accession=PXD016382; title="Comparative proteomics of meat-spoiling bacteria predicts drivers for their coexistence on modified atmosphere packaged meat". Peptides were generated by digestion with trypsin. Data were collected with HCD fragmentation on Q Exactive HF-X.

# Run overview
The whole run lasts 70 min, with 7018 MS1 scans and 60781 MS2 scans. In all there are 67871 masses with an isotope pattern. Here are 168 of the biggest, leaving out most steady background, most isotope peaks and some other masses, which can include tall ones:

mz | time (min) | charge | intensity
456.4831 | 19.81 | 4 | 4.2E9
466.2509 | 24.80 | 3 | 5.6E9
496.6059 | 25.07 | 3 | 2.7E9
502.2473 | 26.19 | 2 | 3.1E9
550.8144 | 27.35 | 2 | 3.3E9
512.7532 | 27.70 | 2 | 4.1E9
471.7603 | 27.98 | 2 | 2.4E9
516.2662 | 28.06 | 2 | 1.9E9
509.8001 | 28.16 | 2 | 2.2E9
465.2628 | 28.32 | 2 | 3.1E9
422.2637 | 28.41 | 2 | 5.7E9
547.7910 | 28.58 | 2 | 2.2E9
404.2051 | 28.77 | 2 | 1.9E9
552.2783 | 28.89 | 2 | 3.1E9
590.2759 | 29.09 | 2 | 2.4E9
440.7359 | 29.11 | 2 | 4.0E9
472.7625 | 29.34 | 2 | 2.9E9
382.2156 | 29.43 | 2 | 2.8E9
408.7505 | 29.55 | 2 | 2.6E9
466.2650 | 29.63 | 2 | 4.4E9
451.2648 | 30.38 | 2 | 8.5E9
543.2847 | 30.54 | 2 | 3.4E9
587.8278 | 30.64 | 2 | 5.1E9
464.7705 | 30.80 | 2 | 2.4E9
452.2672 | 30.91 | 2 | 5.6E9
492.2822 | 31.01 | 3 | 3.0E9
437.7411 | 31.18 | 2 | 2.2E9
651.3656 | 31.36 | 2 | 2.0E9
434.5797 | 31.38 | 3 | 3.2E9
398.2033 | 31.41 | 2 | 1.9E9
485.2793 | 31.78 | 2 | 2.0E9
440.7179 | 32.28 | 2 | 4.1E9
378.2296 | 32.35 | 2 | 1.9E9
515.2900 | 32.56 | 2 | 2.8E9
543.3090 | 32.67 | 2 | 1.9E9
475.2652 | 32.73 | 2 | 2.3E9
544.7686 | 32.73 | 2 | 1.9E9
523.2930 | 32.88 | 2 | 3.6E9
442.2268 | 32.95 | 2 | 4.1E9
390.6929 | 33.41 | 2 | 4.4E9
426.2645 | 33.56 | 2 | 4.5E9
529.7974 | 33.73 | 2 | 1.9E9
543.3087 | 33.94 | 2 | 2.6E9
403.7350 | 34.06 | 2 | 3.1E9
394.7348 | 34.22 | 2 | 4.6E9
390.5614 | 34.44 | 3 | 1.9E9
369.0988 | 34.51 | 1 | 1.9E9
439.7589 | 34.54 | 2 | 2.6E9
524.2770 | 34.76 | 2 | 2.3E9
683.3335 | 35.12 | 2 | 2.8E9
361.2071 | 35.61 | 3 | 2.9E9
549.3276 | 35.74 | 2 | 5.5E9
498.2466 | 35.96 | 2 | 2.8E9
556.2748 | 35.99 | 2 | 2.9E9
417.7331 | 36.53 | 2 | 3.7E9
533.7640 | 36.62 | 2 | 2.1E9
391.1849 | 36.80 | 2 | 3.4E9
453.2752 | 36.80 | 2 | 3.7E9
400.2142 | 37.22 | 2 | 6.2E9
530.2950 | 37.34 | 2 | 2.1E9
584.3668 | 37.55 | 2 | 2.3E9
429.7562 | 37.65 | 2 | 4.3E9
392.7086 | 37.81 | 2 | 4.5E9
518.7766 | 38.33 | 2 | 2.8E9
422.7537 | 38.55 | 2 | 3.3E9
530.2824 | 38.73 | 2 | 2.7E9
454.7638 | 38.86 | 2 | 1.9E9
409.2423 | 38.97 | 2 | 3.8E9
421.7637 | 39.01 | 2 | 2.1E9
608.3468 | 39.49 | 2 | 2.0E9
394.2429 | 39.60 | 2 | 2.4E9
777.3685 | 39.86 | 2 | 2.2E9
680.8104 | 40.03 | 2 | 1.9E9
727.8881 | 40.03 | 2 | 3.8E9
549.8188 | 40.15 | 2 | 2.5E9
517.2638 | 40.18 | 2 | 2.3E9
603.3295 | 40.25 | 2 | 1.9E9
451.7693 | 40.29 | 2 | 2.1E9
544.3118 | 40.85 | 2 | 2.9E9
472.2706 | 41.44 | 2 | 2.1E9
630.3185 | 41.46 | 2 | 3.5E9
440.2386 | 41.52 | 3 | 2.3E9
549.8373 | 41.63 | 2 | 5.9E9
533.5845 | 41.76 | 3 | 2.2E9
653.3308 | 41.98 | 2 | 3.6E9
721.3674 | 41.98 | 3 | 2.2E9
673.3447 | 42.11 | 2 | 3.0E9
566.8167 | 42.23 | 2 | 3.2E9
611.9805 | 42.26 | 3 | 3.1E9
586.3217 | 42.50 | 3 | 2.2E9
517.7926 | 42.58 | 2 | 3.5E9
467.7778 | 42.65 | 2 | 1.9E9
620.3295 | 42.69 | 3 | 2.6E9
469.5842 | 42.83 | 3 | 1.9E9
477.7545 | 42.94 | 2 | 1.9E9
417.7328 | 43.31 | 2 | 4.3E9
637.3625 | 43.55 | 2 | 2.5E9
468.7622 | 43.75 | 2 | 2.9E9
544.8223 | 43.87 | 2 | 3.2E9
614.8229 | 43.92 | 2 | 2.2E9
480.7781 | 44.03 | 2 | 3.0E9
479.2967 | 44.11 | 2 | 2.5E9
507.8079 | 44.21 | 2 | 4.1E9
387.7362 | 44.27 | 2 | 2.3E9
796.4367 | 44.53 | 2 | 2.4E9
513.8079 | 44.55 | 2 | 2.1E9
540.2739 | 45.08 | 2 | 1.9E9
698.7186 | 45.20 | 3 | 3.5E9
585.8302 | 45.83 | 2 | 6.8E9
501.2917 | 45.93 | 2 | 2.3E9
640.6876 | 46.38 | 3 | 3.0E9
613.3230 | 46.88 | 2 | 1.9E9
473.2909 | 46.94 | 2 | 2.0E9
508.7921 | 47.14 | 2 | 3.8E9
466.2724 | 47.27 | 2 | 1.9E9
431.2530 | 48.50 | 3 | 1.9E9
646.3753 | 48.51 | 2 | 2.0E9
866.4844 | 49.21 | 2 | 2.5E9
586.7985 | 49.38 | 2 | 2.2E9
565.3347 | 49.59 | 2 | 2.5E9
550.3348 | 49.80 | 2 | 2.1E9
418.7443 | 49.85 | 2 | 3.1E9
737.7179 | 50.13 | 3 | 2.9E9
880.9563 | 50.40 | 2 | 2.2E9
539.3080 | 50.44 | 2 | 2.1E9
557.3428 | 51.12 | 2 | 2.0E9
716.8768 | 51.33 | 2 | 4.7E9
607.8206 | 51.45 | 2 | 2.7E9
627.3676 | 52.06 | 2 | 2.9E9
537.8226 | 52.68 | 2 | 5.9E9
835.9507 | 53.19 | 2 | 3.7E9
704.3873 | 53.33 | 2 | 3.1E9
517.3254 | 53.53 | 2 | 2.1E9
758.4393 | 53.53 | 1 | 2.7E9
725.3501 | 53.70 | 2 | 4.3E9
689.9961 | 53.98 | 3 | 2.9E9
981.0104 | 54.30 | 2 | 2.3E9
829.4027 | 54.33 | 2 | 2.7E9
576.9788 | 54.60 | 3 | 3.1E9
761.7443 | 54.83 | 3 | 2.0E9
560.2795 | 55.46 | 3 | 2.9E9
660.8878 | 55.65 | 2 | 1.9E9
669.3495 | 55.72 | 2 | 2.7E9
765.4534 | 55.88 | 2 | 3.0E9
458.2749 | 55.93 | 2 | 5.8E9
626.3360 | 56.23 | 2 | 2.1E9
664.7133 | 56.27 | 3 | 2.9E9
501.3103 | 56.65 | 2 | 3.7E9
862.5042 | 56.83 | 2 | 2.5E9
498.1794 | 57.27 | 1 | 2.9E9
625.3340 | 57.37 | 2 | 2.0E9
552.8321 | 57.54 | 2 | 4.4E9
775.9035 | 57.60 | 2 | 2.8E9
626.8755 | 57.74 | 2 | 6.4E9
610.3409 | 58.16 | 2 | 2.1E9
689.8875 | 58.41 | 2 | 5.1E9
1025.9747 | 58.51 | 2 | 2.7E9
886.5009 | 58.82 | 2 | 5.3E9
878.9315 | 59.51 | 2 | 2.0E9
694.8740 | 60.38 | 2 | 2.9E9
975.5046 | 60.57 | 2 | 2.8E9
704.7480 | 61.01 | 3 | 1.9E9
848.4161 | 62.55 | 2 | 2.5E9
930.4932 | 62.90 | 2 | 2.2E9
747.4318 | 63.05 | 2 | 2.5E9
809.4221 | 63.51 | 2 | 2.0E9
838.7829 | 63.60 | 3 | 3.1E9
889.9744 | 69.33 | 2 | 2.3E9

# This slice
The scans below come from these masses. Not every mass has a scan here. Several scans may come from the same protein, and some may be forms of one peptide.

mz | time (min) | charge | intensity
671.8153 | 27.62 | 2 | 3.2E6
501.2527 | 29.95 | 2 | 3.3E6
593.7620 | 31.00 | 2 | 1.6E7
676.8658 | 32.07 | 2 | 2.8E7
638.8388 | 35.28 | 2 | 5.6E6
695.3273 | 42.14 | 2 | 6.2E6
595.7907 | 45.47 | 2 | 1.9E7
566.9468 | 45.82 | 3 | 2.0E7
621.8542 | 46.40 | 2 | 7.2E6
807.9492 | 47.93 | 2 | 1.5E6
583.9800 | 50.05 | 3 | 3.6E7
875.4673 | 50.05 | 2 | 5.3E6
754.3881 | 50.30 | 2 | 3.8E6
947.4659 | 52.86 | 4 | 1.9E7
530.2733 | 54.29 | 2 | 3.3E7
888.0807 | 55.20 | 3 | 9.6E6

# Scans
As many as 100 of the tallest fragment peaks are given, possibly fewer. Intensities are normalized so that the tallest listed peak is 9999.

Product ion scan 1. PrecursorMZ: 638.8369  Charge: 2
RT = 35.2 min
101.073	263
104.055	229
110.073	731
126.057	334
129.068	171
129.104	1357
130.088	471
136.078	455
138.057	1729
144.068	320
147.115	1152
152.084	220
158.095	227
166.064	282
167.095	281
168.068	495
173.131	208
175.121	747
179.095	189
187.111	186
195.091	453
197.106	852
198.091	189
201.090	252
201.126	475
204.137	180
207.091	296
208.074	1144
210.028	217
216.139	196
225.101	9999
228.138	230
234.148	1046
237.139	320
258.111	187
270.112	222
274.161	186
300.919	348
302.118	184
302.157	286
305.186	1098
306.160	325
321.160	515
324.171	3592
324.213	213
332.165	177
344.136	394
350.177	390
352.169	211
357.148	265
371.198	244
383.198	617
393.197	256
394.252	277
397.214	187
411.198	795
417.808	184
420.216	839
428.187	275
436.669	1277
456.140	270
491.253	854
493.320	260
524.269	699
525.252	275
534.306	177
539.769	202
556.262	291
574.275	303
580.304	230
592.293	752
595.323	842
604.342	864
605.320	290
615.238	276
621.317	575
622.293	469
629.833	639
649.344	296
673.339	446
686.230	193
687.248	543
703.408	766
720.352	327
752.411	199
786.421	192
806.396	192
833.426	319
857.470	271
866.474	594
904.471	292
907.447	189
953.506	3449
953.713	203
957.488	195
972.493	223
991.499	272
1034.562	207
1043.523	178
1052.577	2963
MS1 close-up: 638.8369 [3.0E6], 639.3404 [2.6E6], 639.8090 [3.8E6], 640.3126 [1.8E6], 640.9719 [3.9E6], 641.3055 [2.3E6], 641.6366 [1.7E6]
Ranking:
1. SHVSYVLADASK: high
Peak labels:
| m/z | ion |
|---|---|
| 110.073 | immonium H |
| 129.104 | y1-H2O |
| 130.088 | y1-NH3 |
| 136.078 | immonium Y |
| 147.115 | y1 |
| 187.111 | int VS |
| 197.106 | a2 |
| 207.091 | b2-H2O |
| 216.139 | y2-H2O |
| 225.101 | b2 |
| 234.148 | y2 |
| 237.139 | int HV |
| 258.111 | int ADA |
| 305.186 | y3 |
| 306.160 | b3-H2O |
| 324.171 | b3 |
| 332.165 | int VSY-H2O |
| 350.177 | int VSY |
| 371.198 | int LADA |
| 393.197 | b4-H2O |
| 420.216 | y4 |
| 491.253 | y5 |
| 556.262 | b5-H2O |
| 574.275 | b5 |
| 595.323 | y11 2+ |
| 604.342 | y6 |
| 629.833 | prec-H2O 2+ |
| 673.339 | b6 |
| 703.408 | y7 |
| 786.421 | b7 |
| 857.470 | b8 |
| 866.474 | y8 |
| 953.506 | y9 |
| 972.493 | b9 |
| 1034.562 | y10-H2O |
| 1043.523 | b10 |
| 1052.577 | y10 |

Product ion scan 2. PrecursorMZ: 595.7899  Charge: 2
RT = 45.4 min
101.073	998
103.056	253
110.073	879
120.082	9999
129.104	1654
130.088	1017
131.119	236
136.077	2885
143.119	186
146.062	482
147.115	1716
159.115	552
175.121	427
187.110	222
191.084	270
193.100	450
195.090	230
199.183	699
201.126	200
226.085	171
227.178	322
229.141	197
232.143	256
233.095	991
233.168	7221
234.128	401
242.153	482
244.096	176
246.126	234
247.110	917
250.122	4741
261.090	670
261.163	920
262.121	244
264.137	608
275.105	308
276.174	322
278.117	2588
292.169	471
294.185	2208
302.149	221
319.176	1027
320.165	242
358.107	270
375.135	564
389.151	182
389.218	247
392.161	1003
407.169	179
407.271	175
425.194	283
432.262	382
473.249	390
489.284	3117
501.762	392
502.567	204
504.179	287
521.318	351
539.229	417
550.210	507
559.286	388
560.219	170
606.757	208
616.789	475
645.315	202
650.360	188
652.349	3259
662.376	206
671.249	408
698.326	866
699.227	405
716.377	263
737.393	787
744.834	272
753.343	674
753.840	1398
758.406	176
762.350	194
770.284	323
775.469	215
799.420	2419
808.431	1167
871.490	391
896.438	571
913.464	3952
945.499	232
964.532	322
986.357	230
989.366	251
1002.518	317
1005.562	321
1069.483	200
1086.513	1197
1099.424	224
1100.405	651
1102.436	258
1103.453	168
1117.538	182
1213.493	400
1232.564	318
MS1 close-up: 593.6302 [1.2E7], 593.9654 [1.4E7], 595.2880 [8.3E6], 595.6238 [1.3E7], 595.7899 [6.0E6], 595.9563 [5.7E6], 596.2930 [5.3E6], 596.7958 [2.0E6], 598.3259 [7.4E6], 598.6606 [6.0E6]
Ranking:
1. NYNFYGISGR: high
Peak labels:
| m/z | ion |
|---|---|
| 120.082 | immonium F |
| 136.077 | immonium Y |
| 175.121 | y1 |
| 201.126 | int IS |
| 232.143 | y2 |
| 234.128 | int NF-CO |
| 250.122 | a2 |
| 261.090 | b2-NH3 |
| 262.121 | int NF |
| 278.117 | b2 |
| 302.149 | y3-NH3 |
| 319.176 | y3 |
| 375.135 | b3-NH3 |
| 392.161 | b3 |
| 432.262 | y4 |
| 489.284 | y5 |
| 539.229 | b4 |
| 652.349 | y6 |
| 799.420 | y7 |
| 896.438 | y8-NH3 |
| 913.464 | y8 |

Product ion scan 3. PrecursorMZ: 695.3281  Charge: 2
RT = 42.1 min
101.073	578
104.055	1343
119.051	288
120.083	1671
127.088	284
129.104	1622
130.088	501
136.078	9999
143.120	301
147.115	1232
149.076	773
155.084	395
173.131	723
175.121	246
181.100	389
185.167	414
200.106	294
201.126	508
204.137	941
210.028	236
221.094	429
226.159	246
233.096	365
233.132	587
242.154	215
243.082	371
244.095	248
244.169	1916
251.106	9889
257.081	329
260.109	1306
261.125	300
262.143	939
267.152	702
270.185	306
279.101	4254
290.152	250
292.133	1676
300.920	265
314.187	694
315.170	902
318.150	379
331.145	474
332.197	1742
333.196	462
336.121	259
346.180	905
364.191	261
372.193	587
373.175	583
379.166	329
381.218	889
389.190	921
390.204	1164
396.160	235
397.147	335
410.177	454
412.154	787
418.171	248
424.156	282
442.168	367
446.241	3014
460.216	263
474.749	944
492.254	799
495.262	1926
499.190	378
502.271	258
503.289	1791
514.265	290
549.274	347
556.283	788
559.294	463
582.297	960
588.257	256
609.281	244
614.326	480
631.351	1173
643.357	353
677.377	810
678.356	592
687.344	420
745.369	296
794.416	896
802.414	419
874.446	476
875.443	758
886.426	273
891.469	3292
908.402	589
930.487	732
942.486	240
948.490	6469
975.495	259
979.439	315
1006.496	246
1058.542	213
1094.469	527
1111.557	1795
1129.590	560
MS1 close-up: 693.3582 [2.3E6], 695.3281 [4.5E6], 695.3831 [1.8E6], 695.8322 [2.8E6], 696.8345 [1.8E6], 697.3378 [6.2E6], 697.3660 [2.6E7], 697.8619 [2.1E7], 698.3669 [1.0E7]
Ranking:
1. DYYGPYQIQDK: high
Peak labels:
| m/z | ion |
|---|---|
| 101.073 | immonium Q |
| 127.088 | int GP-CO |
| 129.104 | y1-H2O |
| 130.088 | y1-NH3 |
| 136.078 | immonium Y |
| 147.115 | y1 |
| 155.084 | int GP |
| 221.094 | int YG |
| 233.132 | int PY-CO |
| 242.154 | int QI |
| 244.095 | int QD |
| 251.106 | a2 |
| 261.125 | int PY |
| 262.143 | y2 |
| 279.101 | b2 |
| 292.133 | int YQ |
| 318.150 | int YGP |
| 372.193 | y3-H2O |
| 373.175 | y3-NH3 |
| 389.190 | int PYQ |
| 390.204 | y3 |
| 424.156 | b3-H2O |
| 442.168 | b3 |
| 446.241 | y7 2+ |
| 474.749 | y8 2+ |
| 499.190 | b4 |
| 502.271 | int PYQI |
| 503.289 | y4 |
| 556.283 | y9 2+ |
| 614.326 | y5-NH3 |
| 631.351 | y5 |
| 794.416 | y6 |
| 874.446 | y7-NH3 |
| 891.469 | y7 |
| 930.487 | y8-H2O |
| 948.490 | y8 |
| 1111.557 | y9 |

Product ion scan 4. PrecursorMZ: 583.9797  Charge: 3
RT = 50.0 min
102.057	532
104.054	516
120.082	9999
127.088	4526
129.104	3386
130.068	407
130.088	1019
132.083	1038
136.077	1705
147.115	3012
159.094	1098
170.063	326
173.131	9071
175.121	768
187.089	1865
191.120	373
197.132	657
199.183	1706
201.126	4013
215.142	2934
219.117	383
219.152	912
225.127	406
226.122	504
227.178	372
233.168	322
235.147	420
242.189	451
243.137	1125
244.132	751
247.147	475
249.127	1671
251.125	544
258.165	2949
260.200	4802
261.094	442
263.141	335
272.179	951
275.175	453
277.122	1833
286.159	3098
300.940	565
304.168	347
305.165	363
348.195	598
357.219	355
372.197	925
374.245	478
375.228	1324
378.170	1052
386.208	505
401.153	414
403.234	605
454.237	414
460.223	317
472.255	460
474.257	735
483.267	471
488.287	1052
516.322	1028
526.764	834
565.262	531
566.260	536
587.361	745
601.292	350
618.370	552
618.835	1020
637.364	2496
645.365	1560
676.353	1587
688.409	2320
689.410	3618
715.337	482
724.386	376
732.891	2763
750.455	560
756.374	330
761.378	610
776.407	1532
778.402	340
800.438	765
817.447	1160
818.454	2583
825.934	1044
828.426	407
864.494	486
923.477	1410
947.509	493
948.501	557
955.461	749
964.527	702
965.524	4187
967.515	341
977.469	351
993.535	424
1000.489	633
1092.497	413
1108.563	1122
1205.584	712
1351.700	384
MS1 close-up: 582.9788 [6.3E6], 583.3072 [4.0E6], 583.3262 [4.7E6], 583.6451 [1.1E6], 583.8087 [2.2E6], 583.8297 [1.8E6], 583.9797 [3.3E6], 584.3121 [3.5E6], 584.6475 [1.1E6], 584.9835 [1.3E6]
Ranking:
1. VWIDKDENIYVDIK: high
Peak labels:
| m/z | ion |
|---|---|
| 102.057 | immonium E |
| 129.104 | y1-H2O |
| 130.088 | y1-NH3 |
| 136.077 | immonium Y |
| 147.115 | y1 |
| 159.094 | immonium W |
| 242.189 | y2-H2O |
| 258.165 | a2 |
| 260.200 | y2 |
| 286.159 | b2 |
| 357.219 | y3-H2O |
| 375.228 | y3 |
| 378.170 | int YVD |
| 618.835 | y10 2+ |
| 637.364 | y5 |
| 676.353 | y11 2+ |
| 732.891 | y12 2+ |
| 750.455 | y6 |
| 825.934 | y13 2+ |
| 864.494 | y7 |
| 993.535 | y8 |
| 1000.489 | b8 |
| 1108.563 | y9 |
| 1351.700 | y11 |
Likely co-fragmented peptide: SLFETVNNLK, charge 2, m/z 582.82; its peaks: b2 201.126, b3 348.195, y3 374.245, y4 488.287, y5 587.361, y6 688.409, y7 817.447, y8 964.527

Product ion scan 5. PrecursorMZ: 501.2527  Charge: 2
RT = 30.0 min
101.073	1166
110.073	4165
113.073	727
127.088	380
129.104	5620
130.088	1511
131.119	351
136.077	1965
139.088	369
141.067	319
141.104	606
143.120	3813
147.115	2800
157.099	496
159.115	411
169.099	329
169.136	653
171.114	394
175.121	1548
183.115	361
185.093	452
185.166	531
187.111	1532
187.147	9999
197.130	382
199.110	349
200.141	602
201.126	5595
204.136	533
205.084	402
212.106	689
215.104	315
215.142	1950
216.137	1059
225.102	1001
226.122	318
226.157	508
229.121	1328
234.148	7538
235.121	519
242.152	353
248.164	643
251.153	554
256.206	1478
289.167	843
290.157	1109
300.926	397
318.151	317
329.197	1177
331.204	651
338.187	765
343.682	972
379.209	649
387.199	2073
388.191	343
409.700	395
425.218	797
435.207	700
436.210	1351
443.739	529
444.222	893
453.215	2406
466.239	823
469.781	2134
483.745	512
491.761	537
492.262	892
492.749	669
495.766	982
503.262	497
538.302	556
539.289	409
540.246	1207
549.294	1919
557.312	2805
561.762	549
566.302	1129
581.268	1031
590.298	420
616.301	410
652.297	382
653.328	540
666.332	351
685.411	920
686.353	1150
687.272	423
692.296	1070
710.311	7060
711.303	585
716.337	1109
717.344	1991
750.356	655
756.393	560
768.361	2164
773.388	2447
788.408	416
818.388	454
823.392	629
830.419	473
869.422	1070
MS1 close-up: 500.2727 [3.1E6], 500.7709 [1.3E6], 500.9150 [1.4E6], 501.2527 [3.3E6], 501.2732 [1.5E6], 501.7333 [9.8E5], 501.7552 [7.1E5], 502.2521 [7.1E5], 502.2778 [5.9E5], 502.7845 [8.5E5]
Ranking:
1. DLSHLSDSK: fairly high
Peak labels:
| m/z | ion |
|---|---|
| 110.073 | immonium H |
| 129.104 | y1-H2O |
| 130.088 | y1-NH3 |
| 147.115 | y1 |
| 201.126 | a2 |
| 216.137 | y2-H2O |
| 229.121 | b2 |
| 234.148 | y2 |
| 338.187 | int LSH |
| 343.682 | y6 2+ |
| 387.199 | y7 2+ |
| 425.218 | a4 |
| 435.207 | b4-H2O |
| 436.210 | y4 |
| 443.739 | y8 2+ |
| 453.215 | b4 |
| 492.749 | prec-NH3 2+ |
| 538.302 | a5 |
| 549.294 | y5 |
| 566.302 | b5 |
| 653.328 | b6 |
| 686.353 | y6 |
| 750.356 | b7-H2O |
| 768.361 | b7 |
| 773.388 | y7 |

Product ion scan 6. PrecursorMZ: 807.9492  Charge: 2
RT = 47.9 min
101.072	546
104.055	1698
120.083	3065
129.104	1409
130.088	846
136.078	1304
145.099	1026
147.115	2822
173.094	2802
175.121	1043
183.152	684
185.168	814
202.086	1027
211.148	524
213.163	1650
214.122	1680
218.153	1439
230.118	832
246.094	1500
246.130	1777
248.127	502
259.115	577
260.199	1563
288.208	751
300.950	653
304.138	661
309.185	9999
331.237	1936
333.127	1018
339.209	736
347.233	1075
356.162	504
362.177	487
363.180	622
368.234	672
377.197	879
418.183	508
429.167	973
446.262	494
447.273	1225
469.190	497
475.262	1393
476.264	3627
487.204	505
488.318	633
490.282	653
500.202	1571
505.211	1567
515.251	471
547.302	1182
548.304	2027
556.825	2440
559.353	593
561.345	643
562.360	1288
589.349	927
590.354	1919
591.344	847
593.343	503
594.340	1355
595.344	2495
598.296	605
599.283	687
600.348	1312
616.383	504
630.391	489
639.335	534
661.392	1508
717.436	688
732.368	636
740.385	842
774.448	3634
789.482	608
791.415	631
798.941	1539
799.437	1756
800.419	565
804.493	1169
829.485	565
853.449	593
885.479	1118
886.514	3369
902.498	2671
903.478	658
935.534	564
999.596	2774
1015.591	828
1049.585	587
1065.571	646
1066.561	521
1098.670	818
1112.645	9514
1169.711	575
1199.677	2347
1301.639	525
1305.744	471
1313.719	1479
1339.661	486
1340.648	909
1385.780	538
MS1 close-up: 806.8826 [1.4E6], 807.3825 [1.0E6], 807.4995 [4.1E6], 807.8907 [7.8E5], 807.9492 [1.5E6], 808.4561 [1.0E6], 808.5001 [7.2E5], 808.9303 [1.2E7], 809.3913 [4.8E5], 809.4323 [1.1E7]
Ranking:
1. QTTDAVIGAAAVEQIK: high
Peak labels:
| m/z | ion |
|---|---|
| 101.072 | a1 |
| 129.104 | y1-H2O |
| 130.088 | y1-NH3 |
| 147.115 | y1 |
| 230.118 | b2 |
| 260.199 | y2 |
| 429.167 | b4-NH3 |
| 500.202 | b5-NH3 |
| 598.296 | b6-H2O |
| 599.283 | b6-NH3 |
| 616.383 | y5 |
| 798.941 | prec-H2O 2+ |
| 799.437 | prec-NH3 2+ |
| 829.485 | y8 |
| 886.514 | y9 |
| 999.596 | y10 |
| 1098.670 | y11 |
| 1169.711 | y12 |
| 1385.780 | y14 |
Likely co-fragmented peptide: TAMNSPIQGSAADIIK, charge 2, m/z 808.93; its peaks: b2 173.094, b3 304.138, b4 418.183, y4 488.318, b5 505.211, y5 559.353, y6 630.391, y8 774.448, y10 1015.591, y11 1112.645, y12 1199.677, y13 1313.719

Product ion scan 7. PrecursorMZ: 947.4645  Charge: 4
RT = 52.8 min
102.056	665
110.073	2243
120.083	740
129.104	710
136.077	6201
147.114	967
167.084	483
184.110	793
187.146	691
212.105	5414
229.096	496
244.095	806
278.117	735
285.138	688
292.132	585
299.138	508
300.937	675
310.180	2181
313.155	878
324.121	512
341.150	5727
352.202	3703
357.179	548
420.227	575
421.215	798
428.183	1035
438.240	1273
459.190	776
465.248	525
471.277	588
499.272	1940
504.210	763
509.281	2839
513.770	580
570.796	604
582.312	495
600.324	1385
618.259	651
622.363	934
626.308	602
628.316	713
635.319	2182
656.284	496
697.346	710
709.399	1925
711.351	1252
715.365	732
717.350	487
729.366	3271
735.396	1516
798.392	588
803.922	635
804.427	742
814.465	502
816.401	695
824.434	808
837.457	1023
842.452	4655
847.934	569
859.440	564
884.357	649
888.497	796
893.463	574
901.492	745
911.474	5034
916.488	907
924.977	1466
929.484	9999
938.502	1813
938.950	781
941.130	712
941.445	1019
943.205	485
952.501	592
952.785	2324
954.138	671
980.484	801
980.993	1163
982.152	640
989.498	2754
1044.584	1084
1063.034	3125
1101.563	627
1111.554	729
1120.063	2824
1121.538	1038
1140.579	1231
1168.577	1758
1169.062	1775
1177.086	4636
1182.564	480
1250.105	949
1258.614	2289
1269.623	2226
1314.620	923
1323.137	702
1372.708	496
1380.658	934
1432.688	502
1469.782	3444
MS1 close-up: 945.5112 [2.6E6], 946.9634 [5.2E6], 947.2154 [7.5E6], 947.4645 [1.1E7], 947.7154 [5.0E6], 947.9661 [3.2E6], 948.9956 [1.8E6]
Ranking:
1. TLHFTELSPNEYNNFENQHPLGTYTQSIAQYK at M+2: high
Peak labels:
| m/z | ion |
|---|---|
| 102.056 | immonium E |
| 110.073 | immonium H |
| 120.083 | immonium F |
| 129.104 | y1-H2O |
| 136.077 | immonium Y |
| 147.114 | y1 |
| 184.110 | int PN-CO |
| 187.146 | a2 |
| 212.105 | int PN |
| 229.096 | int NN |
| 244.095 | int NE |
| 278.117 | int YN |
| 285.138 | int HF |
| 292.132 | int QY |
| 299.138 | int SPN |
| 310.180 | y2 |
| 341.150 | int PNE |
| 352.202 | b3 |
| 420.227 | y3-H2O |
| 421.215 | y3-NH3 |
| 428.183 | int SPNE |
| 438.240 | y3 |
| 465.248 | b8 2+ |
| 471.277 | a4 |
| 499.272 | b4 |
| 509.281 | y4 |
| 513.770 | b9 2+ |
| 570.796 | b10 2+ |
| 582.312 | b5-H2O |
| 600.324 | b5 |
| 618.259 | int PNEYN |
| 622.363 | y5 |
| 626.308 | b11-H2O 2+ |
| 635.319 | b11 2+ |
| 709.399 | y6 |
| 711.351 | b6-H2O |
| 729.366 | b6 |
| 735.396 | y13 2+ |
| 803.922 | y14 2+ |
| 804.427 | y14 2+ isotope |
| 824.434 | b7-H2O |
| 837.457 | y7 |
| 842.452 | b7 |
| 859.440 | y15-NH3 2+ |
| 901.492 | a8 |
| 911.474 | b8-H2O |
| 924.977 | y16 2+ |
| 929.484 | b8 |
| 938.502 | y8 |
| 952.785 | y24 3+ |
| 980.484 | y17-H2O 2+ |
| 980.993 | y17-NH3 2+ |
| 989.498 | y17 2+ |
| 1063.034 | y18 2+ |
| 1101.563 | y9 |
| 1111.554 | y19-NH3 2+ |
| 1120.063 | y19 2+ |
| 1140.579 | b10 |
| 1168.577 | y20-NH3 2+ |
| 1177.086 | y20 2+ |
| 1250.105 | y21-NH3 2+ |
| 1258.614 | y21 2+ |
| 1269.623 | b11 |
| 1314.620 | y22-NH3 2+ |
| 1323.137 | y22 2+ |
| 1372.708 | y12 |
| 1432.688 | b12 |
| 1469.782 | y13 |

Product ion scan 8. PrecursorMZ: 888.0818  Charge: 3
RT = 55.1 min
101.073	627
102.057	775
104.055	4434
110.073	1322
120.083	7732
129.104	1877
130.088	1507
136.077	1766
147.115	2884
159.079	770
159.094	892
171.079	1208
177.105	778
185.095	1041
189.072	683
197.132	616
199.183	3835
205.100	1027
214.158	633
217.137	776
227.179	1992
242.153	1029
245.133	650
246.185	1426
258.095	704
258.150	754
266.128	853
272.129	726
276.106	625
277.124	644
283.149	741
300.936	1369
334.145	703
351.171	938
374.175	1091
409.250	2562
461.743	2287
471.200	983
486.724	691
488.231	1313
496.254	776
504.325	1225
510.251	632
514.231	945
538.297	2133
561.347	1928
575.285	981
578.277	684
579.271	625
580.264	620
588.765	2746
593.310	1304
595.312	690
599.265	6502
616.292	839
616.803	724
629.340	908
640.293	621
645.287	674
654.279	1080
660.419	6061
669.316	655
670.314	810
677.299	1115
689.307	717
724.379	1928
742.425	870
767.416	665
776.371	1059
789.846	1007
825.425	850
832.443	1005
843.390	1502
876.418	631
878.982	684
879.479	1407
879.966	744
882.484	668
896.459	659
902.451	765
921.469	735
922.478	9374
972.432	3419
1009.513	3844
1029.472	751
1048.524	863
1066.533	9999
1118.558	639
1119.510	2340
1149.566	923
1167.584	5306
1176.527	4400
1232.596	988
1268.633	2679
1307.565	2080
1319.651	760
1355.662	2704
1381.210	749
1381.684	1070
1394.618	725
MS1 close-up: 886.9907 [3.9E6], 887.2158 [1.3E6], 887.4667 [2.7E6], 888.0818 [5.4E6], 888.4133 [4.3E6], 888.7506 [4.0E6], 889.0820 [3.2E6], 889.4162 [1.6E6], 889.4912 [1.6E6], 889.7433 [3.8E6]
Ranking:
1. GFEHQPFEFGMSTTGSPTWEYVK: high
Peak labels:
| m/z | ion |
|---|---|
| 101.073 | immonium Q |
| 102.057 | immonium E |
| 104.055 | immonium M |
| 110.073 | immonium H |
| 120.083 | immonium F |
| 129.104 | y1-H2O |
| 130.088 | y1-NH3 |
| 136.077 | immonium Y |
| 147.115 | y1 |
| 159.079 | int TG |
| 159.094 | immonium W |
| 177.105 | a2 |
| 185.095 | int SP |
| 189.072 | int GM |
| 205.100 | b2 |
| 217.137 | int PF-CO |
| 245.133 | int PF |
| 246.185 | y2 |
| 258.095 | int GMS-H2O |
| 266.128 | int HQ |
| 276.106 | int GMS |
| 277.124 | int FE |
| 334.145 | b3 |
| 374.175 | int PFE |
| 409.250 | y3 |
| 461.743 | y7 2+ |
| 471.200 | b4 |
| 486.724 | b8 2+ |
| 496.254 | y8-H2O 2+ |
| 510.251 | int HQPF |
| 538.297 | y4 |
| 575.285 | y10-H2O 2+ |
| 588.765 | b10 2+ |
| 599.265 | b5 |
| 645.287 | b11-H2O 2+ |
| 677.299 | int PTWEY |
| 724.379 | y5 |
| 776.371 | int PTWEYV |
| 789.846 | b14-H2O 2+ |
| 825.425 | y6 |
| 843.390 | b7 |
| 922.478 | y7 |
| 972.432 | b8 |
| 1009.513 | y8 |
| 1048.524 | y9-H2O |
| 1066.533 | y9 |
| 1119.510 | b9 |
| 1149.566 | y10-H2O |
| 1167.584 | y10 |
| 1176.527 | b10 |
| 1268.633 | y11 |
| 1307.565 | b11 |
| 1355.662 | y12 |

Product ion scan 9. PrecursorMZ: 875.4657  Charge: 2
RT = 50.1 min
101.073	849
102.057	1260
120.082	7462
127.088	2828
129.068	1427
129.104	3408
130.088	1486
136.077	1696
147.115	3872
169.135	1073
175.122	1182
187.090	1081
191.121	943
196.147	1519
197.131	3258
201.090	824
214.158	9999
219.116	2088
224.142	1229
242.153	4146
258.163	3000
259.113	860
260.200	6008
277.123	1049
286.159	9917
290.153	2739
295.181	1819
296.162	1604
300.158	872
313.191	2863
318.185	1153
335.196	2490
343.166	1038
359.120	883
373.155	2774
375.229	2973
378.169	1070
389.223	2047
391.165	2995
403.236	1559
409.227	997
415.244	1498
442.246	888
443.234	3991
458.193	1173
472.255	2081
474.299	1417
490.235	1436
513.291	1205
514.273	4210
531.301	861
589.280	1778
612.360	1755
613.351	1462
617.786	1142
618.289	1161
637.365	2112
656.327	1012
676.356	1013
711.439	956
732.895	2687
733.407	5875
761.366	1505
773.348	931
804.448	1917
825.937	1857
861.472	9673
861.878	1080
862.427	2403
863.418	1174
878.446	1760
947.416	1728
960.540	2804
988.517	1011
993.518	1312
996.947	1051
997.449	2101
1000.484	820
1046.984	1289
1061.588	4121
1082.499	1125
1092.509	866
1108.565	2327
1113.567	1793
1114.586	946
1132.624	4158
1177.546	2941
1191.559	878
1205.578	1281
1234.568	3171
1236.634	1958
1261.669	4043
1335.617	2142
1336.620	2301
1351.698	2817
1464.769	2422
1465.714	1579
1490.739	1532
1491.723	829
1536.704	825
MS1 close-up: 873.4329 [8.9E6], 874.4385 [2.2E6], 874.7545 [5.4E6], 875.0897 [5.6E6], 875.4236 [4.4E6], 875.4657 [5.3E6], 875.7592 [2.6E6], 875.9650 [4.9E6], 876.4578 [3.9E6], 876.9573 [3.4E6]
Same neutral mass as scan 4, in a different charge state and at about the same time. The peaks in common include scan 4's y2, y3, y5, y9, y11, y11 2+, y12 2+ and y13 2+.
Ranking:
1. VWIDKDENIYVDIK: high
Peak labels:
| m/z | ion |
|---|---|
| 102.057 | immonium E |
| 129.104 | y1-H2O |
| 130.088 | y1-NH3 |
| 136.077 | immonium Y |
| 147.115 | y1 |
| 258.163 | a2 |
| 260.200 | y2 |
| 286.159 | b2 |
| 375.229 | y3 |
| 378.169 | int YVD |
| 474.299 | y4 |
| 514.273 | b4 |
| 637.365 | y5 |
| 676.356 | y11 2+ |
| 732.895 | y12 2+ |
| 825.937 | y13 2+ |
| 1000.484 | b8 |
| 1108.565 | y9 |
| 1113.567 | b9 |
| 1351.698 | y11 |
| 1464.769 | y12 |
| 1490.739 | b12 |
Likely co-fragmented peptide: EFNVEATVGAPQVAYR, charge 2, m/z 875.95; its peaks: y1 175.122, b2 277.123, b3 391.165, y3 409.227, b4 490.235, y6 733.407, y7 804.448, y8 861.472, y9 960.540, y10 1061.588, y11 1132.624, y12 1261.669

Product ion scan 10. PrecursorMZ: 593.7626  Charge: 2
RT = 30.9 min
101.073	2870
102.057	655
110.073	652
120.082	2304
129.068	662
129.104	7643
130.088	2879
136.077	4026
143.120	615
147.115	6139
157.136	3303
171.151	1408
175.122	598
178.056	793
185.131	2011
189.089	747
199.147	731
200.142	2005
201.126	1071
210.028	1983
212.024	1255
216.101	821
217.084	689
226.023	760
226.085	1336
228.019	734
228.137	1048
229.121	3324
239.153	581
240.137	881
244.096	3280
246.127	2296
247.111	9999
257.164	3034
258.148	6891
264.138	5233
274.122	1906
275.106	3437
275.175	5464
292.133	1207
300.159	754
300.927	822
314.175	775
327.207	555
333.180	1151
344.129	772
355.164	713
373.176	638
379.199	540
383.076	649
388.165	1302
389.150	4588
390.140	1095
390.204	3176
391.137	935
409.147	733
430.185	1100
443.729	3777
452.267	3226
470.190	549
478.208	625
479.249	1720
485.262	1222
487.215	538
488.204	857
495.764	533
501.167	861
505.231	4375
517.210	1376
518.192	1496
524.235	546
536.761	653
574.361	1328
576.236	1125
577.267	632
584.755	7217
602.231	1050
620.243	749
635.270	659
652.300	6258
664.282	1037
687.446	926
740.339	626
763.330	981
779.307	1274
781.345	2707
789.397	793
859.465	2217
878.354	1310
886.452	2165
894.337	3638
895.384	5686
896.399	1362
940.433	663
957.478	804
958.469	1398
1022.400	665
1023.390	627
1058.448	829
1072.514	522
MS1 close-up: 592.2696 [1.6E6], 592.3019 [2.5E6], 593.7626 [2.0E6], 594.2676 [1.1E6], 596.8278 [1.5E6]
Ranking:
1. QYNEFDDQK: high
Peak labels:
| m/z | ion |
|---|---|
| 101.073 | a1 |
| 102.057 | immonium E |
| 120.082 | immonium F |
| 129.104 | y1-H2O |
| 130.088 | y1-NH3 |
| 136.077 | immonium Y |
| 147.115 | y1 |
| 216.101 | int NE-CO |
| 226.085 | int NE-H2O |
| 244.096 | int NE |
| 257.164 | y2-H2O |
| 258.148 | y2-NH3 |
| 264.138 | a2 |
| 274.122 | b2-H2O |
| 275.106 | b2-NH3 |
| 275.175 | y2 |
| 292.133 | b2 |
| 373.176 | y3-NH3 |
| 388.165 | b3-H2O |
| 389.150 | b3-NH3 |
| 390.204 | y3 |
| 487.215 | y4-H2O |
| 488.204 | y4-NH3 |
| 505.231 | y4 |
| 517.210 | b4-H2O |
| 518.192 | b4-NH3 |
| 584.755 | prec-H2O 2+ |
| 635.270 | y5-NH3 |
| 652.300 | y5 |
| 664.282 | b5-H2O |
| 763.330 | y6-H2O |
| 779.307 | b6-H2O |
| 781.345 | y6 |
| 878.354 | y7-NH3 |
| 894.337 | b7-H2O |
| 895.384 | y7 |
| 1022.400 | b8-H2O |
| 1023.390 | b8-NH3 |
| 1058.448 | y8 |

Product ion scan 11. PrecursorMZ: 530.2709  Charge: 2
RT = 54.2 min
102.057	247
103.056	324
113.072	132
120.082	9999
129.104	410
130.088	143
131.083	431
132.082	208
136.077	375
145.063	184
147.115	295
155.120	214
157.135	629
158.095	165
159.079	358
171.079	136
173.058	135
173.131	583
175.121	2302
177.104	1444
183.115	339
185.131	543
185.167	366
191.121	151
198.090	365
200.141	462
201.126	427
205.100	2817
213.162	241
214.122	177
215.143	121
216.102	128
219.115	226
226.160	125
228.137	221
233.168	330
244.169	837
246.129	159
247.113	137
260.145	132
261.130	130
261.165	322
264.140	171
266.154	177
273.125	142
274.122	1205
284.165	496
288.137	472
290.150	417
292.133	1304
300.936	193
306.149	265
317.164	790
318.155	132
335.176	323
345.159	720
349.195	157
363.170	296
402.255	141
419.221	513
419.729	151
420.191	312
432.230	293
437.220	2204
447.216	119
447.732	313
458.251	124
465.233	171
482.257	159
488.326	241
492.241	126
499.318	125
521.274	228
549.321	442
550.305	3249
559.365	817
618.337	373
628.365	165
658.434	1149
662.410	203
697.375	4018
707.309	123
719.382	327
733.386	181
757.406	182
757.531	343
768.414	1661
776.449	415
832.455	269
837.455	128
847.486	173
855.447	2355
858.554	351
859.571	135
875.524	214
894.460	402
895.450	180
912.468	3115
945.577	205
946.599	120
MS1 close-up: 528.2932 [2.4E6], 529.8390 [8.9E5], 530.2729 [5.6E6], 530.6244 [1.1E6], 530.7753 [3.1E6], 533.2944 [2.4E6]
Ranking:
1. FGSAFLFDR: fairly high
Peak labels:
| m/z | ion |
|---|---|
| 120.082 | immonium F |
| 131.083 | int SA-CO |
| 145.063 | int GS |
| 158.095 | y1-NH3 |
| 159.079 | int SA |
| 175.121 | y1 |
| 177.104 | a2 |
| 191.121 | int AF-CO |
| 198.090 | int GSA-H2O |
| 205.100 | b2 |
| 216.102 | int GSA |
| 219.115 | int AF |
| 233.168 | int FL-CO |
| 261.165 | int FL |
| 264.140 | a3 |
| 273.125 | y2-NH3 |
| 274.122 | b3-H2O |
| 288.137 | int SAF-H2O |
| 290.150 | y2 |
| 292.133 | b3 |
| 306.149 | int SAF |
| 335.176 | a4 |
| 345.159 | b4-H2O |
| 349.195 | y5 2+ |
| 363.170 | b4 |
| 419.221 | y7-H2O 2+ |
| 420.191 | y3-NH3 |
| 437.220 | y3 |
| 447.732 | y8-H2O 2+ |
| 550.305 | y4 |
| 697.375 | y5 |
| 768.414 | y6 |
| 855.447 | y7 |
| 894.460 | y8-H2O |
| 895.450 | y8-NH3 |
| 912.468 | y8 |
Likely co-fragmented peptide: LSTVVASILR, charge 2, m/z 529.84; its peaks: b2 201.126, y4 488.326, y5 559.365, y6 658.434, y8 858.554

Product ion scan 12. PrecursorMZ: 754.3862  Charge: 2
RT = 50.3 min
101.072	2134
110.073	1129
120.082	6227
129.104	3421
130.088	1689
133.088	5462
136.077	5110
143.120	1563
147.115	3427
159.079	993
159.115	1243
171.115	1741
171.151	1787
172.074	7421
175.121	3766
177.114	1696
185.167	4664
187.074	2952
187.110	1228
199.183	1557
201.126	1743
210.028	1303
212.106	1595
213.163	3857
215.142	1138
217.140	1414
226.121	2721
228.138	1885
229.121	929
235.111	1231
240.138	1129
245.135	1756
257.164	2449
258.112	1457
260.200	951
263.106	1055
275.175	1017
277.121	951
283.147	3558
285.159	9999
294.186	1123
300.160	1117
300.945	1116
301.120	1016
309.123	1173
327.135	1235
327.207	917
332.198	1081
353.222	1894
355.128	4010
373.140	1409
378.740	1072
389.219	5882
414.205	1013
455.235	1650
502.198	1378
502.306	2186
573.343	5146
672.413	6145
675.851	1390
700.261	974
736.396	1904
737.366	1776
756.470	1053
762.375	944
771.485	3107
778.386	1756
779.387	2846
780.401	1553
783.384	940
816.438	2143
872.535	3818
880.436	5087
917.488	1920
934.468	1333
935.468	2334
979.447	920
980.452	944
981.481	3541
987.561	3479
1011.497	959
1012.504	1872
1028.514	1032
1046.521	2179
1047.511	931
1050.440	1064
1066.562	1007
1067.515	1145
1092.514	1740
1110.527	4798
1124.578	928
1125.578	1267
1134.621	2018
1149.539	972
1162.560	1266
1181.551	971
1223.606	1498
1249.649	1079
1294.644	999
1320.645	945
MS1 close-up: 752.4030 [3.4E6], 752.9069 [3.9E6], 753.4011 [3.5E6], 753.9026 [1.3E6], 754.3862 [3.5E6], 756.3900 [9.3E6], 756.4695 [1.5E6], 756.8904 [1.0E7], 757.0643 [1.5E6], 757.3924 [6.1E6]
Ranking:
1. GNLIETPNDM[+15.9949]FLK: high
Peak labels:
| m/z | ion |
|---|---|
| 120.082 | immonium F |
| 129.104 | y1-H2O |
| 130.088 | y1-NH3 |
| 147.115 | y1 |
| 172.074 | b2 |
| 257.164 | a3 |
| 260.200 | y2 |
| 285.159 | b3 |
| 327.135 | int PND |
| 783.384 | y6 |
| 816.438 | y7-CH4SO |
| 880.436 | y7 |
| 917.488 | y8-CH4SO |
| 981.481 | y8 |
| 1046.521 | y9-CH4SO |
| 1092.514 | y9-H2O |
| 1110.527 | y9 |
| 1223.606 | y10 |
Likely co-fragmented peptide: EGADFDTVVAIGGGAK, charge 2, m/z 753.88; its peaks: b2 187.074, b3 258.112, y3 275.175, y4 332.198, b4 373.140, y5 389.219, y6 502.306, y7 573.343, y8 672.413, y9 771.485, y10 872.535, y11 987.561

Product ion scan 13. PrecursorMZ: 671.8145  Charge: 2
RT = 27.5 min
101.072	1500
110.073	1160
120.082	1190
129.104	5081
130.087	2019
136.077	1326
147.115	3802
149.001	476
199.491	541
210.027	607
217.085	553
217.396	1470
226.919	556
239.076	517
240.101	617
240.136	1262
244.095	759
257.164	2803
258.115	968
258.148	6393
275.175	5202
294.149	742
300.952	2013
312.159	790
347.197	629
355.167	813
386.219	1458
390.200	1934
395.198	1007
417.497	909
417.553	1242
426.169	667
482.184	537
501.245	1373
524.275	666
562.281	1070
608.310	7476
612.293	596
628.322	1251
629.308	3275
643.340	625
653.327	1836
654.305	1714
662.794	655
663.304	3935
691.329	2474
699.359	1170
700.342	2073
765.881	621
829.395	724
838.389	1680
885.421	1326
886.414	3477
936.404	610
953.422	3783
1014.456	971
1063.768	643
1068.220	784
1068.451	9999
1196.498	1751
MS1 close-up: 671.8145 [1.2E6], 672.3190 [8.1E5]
Compared with scan 10, this peptide measures about 156.10 Da heavier. Recurring here: scan 10's y1, y2 and y3.
Ranking:
1. RQYNEFDDQK: high
Peak labels:
| m/z | ion |
|---|---|
| 101.072 | immonium Q |
| 120.082 | immonium F |
| 129.104 | y1-H2O |
| 130.087 | y1-NH3 |
| 136.077 | immonium Y |
| 147.115 | y1 |
| 244.095 | int NE |
| 257.164 | y2-H2O |
| 258.148 | y2-NH3 |
| 275.175 | y2 |
| 390.200 | y3 |
| 562.281 | b4 |
| 663.304 | prec-NH3 2+ |
| 691.329 | b5 |
| 838.389 | b6 |
| 936.404 | b7-NH3 |
| 953.422 | b7 |
| 1068.451 | b8 |
| 1196.498 | b9 |

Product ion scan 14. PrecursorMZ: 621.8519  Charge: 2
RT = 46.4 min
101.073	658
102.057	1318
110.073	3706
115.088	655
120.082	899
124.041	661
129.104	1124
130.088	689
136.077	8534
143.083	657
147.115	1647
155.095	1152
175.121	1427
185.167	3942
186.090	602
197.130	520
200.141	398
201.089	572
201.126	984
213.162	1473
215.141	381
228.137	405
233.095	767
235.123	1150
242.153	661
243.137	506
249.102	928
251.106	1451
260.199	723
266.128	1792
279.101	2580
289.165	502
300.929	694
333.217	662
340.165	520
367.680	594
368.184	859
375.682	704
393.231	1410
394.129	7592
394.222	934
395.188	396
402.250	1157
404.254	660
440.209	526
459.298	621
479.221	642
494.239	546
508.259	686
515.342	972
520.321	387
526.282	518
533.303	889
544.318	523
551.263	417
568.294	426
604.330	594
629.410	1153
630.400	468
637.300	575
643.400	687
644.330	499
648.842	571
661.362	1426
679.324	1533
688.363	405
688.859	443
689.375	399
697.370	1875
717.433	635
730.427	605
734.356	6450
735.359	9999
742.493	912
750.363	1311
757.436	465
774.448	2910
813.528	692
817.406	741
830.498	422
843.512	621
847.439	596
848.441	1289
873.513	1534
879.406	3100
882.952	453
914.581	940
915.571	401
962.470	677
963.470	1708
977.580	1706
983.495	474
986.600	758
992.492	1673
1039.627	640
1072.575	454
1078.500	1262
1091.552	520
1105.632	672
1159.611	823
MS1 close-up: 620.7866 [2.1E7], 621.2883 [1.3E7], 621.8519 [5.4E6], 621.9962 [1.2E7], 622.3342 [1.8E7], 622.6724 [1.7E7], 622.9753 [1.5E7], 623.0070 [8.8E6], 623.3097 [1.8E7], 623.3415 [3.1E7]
Ranking:
1. HQFISLQELK: fairly high
Peak labels:
| m/z | ion |
|---|---|
| 101.073 | immonium Q |
| 102.057 | immonium E |
| 110.073 | immonium H |
| 120.082 | immonium F |
| 129.104 | y1-H2O |
| 130.088 | y1-NH3 |
| 147.115 | y1 |
| 249.102 | b2-NH3 |
| 260.199 | y2 |
| 266.128 | b2 |
| 395.188 | b3-H2O |
| 526.282 | b4 |
| 544.318 | y9-H2O 2+ |
| 630.400 | y5 |
| 717.433 | y6 |
| 830.498 | y7 |
| 977.580 | y8 |
| 983.495 | b8 |
| 1105.632 | y9 |
Likely co-fragmented peptide: HLQDGQAELVLQEASVK, charge 3, m/z 622.33; its peaks: y3 333.217, y4 404.254, b4 494.239, b5 551.263, y6 661.362, b6 679.324, b7 750.363, y8 873.513, b8 879.406, y9 986.600, b9 992.492, b10 1091.552

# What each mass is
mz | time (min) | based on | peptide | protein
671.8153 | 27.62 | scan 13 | RQYNEFDDQK | Aminoacyltransferase FemA (A0AB35FYM6)
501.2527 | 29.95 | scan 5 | DLSHLSDSK | Aminoacyltransferase FemA (A0AB35FYM6)
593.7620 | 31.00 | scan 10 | QYNEFDDQK | Aminoacyltransferase FemA (A0AB35FYM6)
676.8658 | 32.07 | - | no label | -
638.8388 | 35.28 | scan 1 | SHVSYVLADASK | DeoR/GlpR transcriptional regulator (A0AB35FYE7)
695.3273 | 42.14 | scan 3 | DYYGPYQIQDK | Aminoacyltransferase FemA (A0AB35FYM6)
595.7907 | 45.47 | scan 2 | NYNFYGISGR | Aminoacyltransferase FemA (A0AB35FYM6)
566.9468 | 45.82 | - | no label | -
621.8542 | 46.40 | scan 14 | HQFISLQELK | DeoR/GlpR transcriptional regulator (A0AB35FYE7)
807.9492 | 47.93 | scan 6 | QTTDAVIGAAAVEQIK | DeoR/GlpR transcriptional regulator (A0AB35FYE7)
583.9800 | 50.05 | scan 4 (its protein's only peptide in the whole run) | VWIDKDENIYVDIK | DUF1828 domain-containing protein (A0AB35G1Z9) (rests on one peptide)
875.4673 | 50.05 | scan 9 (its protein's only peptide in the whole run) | VWIDKDENIYVDIK | DUF1828 domain-containing protein (A0AB35G1Z9) (rests on one peptide)
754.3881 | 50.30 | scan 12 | GNLIETPNDM[+15.9949]FLK | Aminoacyltransferase FemA (A0AB35FYM6)
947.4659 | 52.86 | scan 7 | TLHFTELSPNEYNNFENQHPLGTYTQSIAQYK at M+2 | Aminoacyltransferase FemA (A0AB35FYM6)
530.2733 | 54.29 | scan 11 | FGSAFLFDR | Aminoacyltransferase FemA (A0AB35FYM6)
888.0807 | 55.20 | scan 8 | GFEHQPFEFGMSTTGSPTWEYVK | Aminoacyltransferase FemA (A0AB35FYM6)

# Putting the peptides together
- Scans 1, 6 and 14: 3 peptides of DeoR/GlpR transcriptional regulator (KII88_03445, A0AB35FYE7). These scans cover residues 17-26, 147-162 and 200-211 of its 250 residues.
- Scans 2, 3, 5, 7, 8, 10, 11, 12 and 13: 9 peptides of Aminoacyltransferase FemA (KII88_02760, A0AB35FYM6). These scans cover residues 2-33, 66-74, 120-132, 138-169, 281-290, 339-349 and 361-370 of its 417 residues.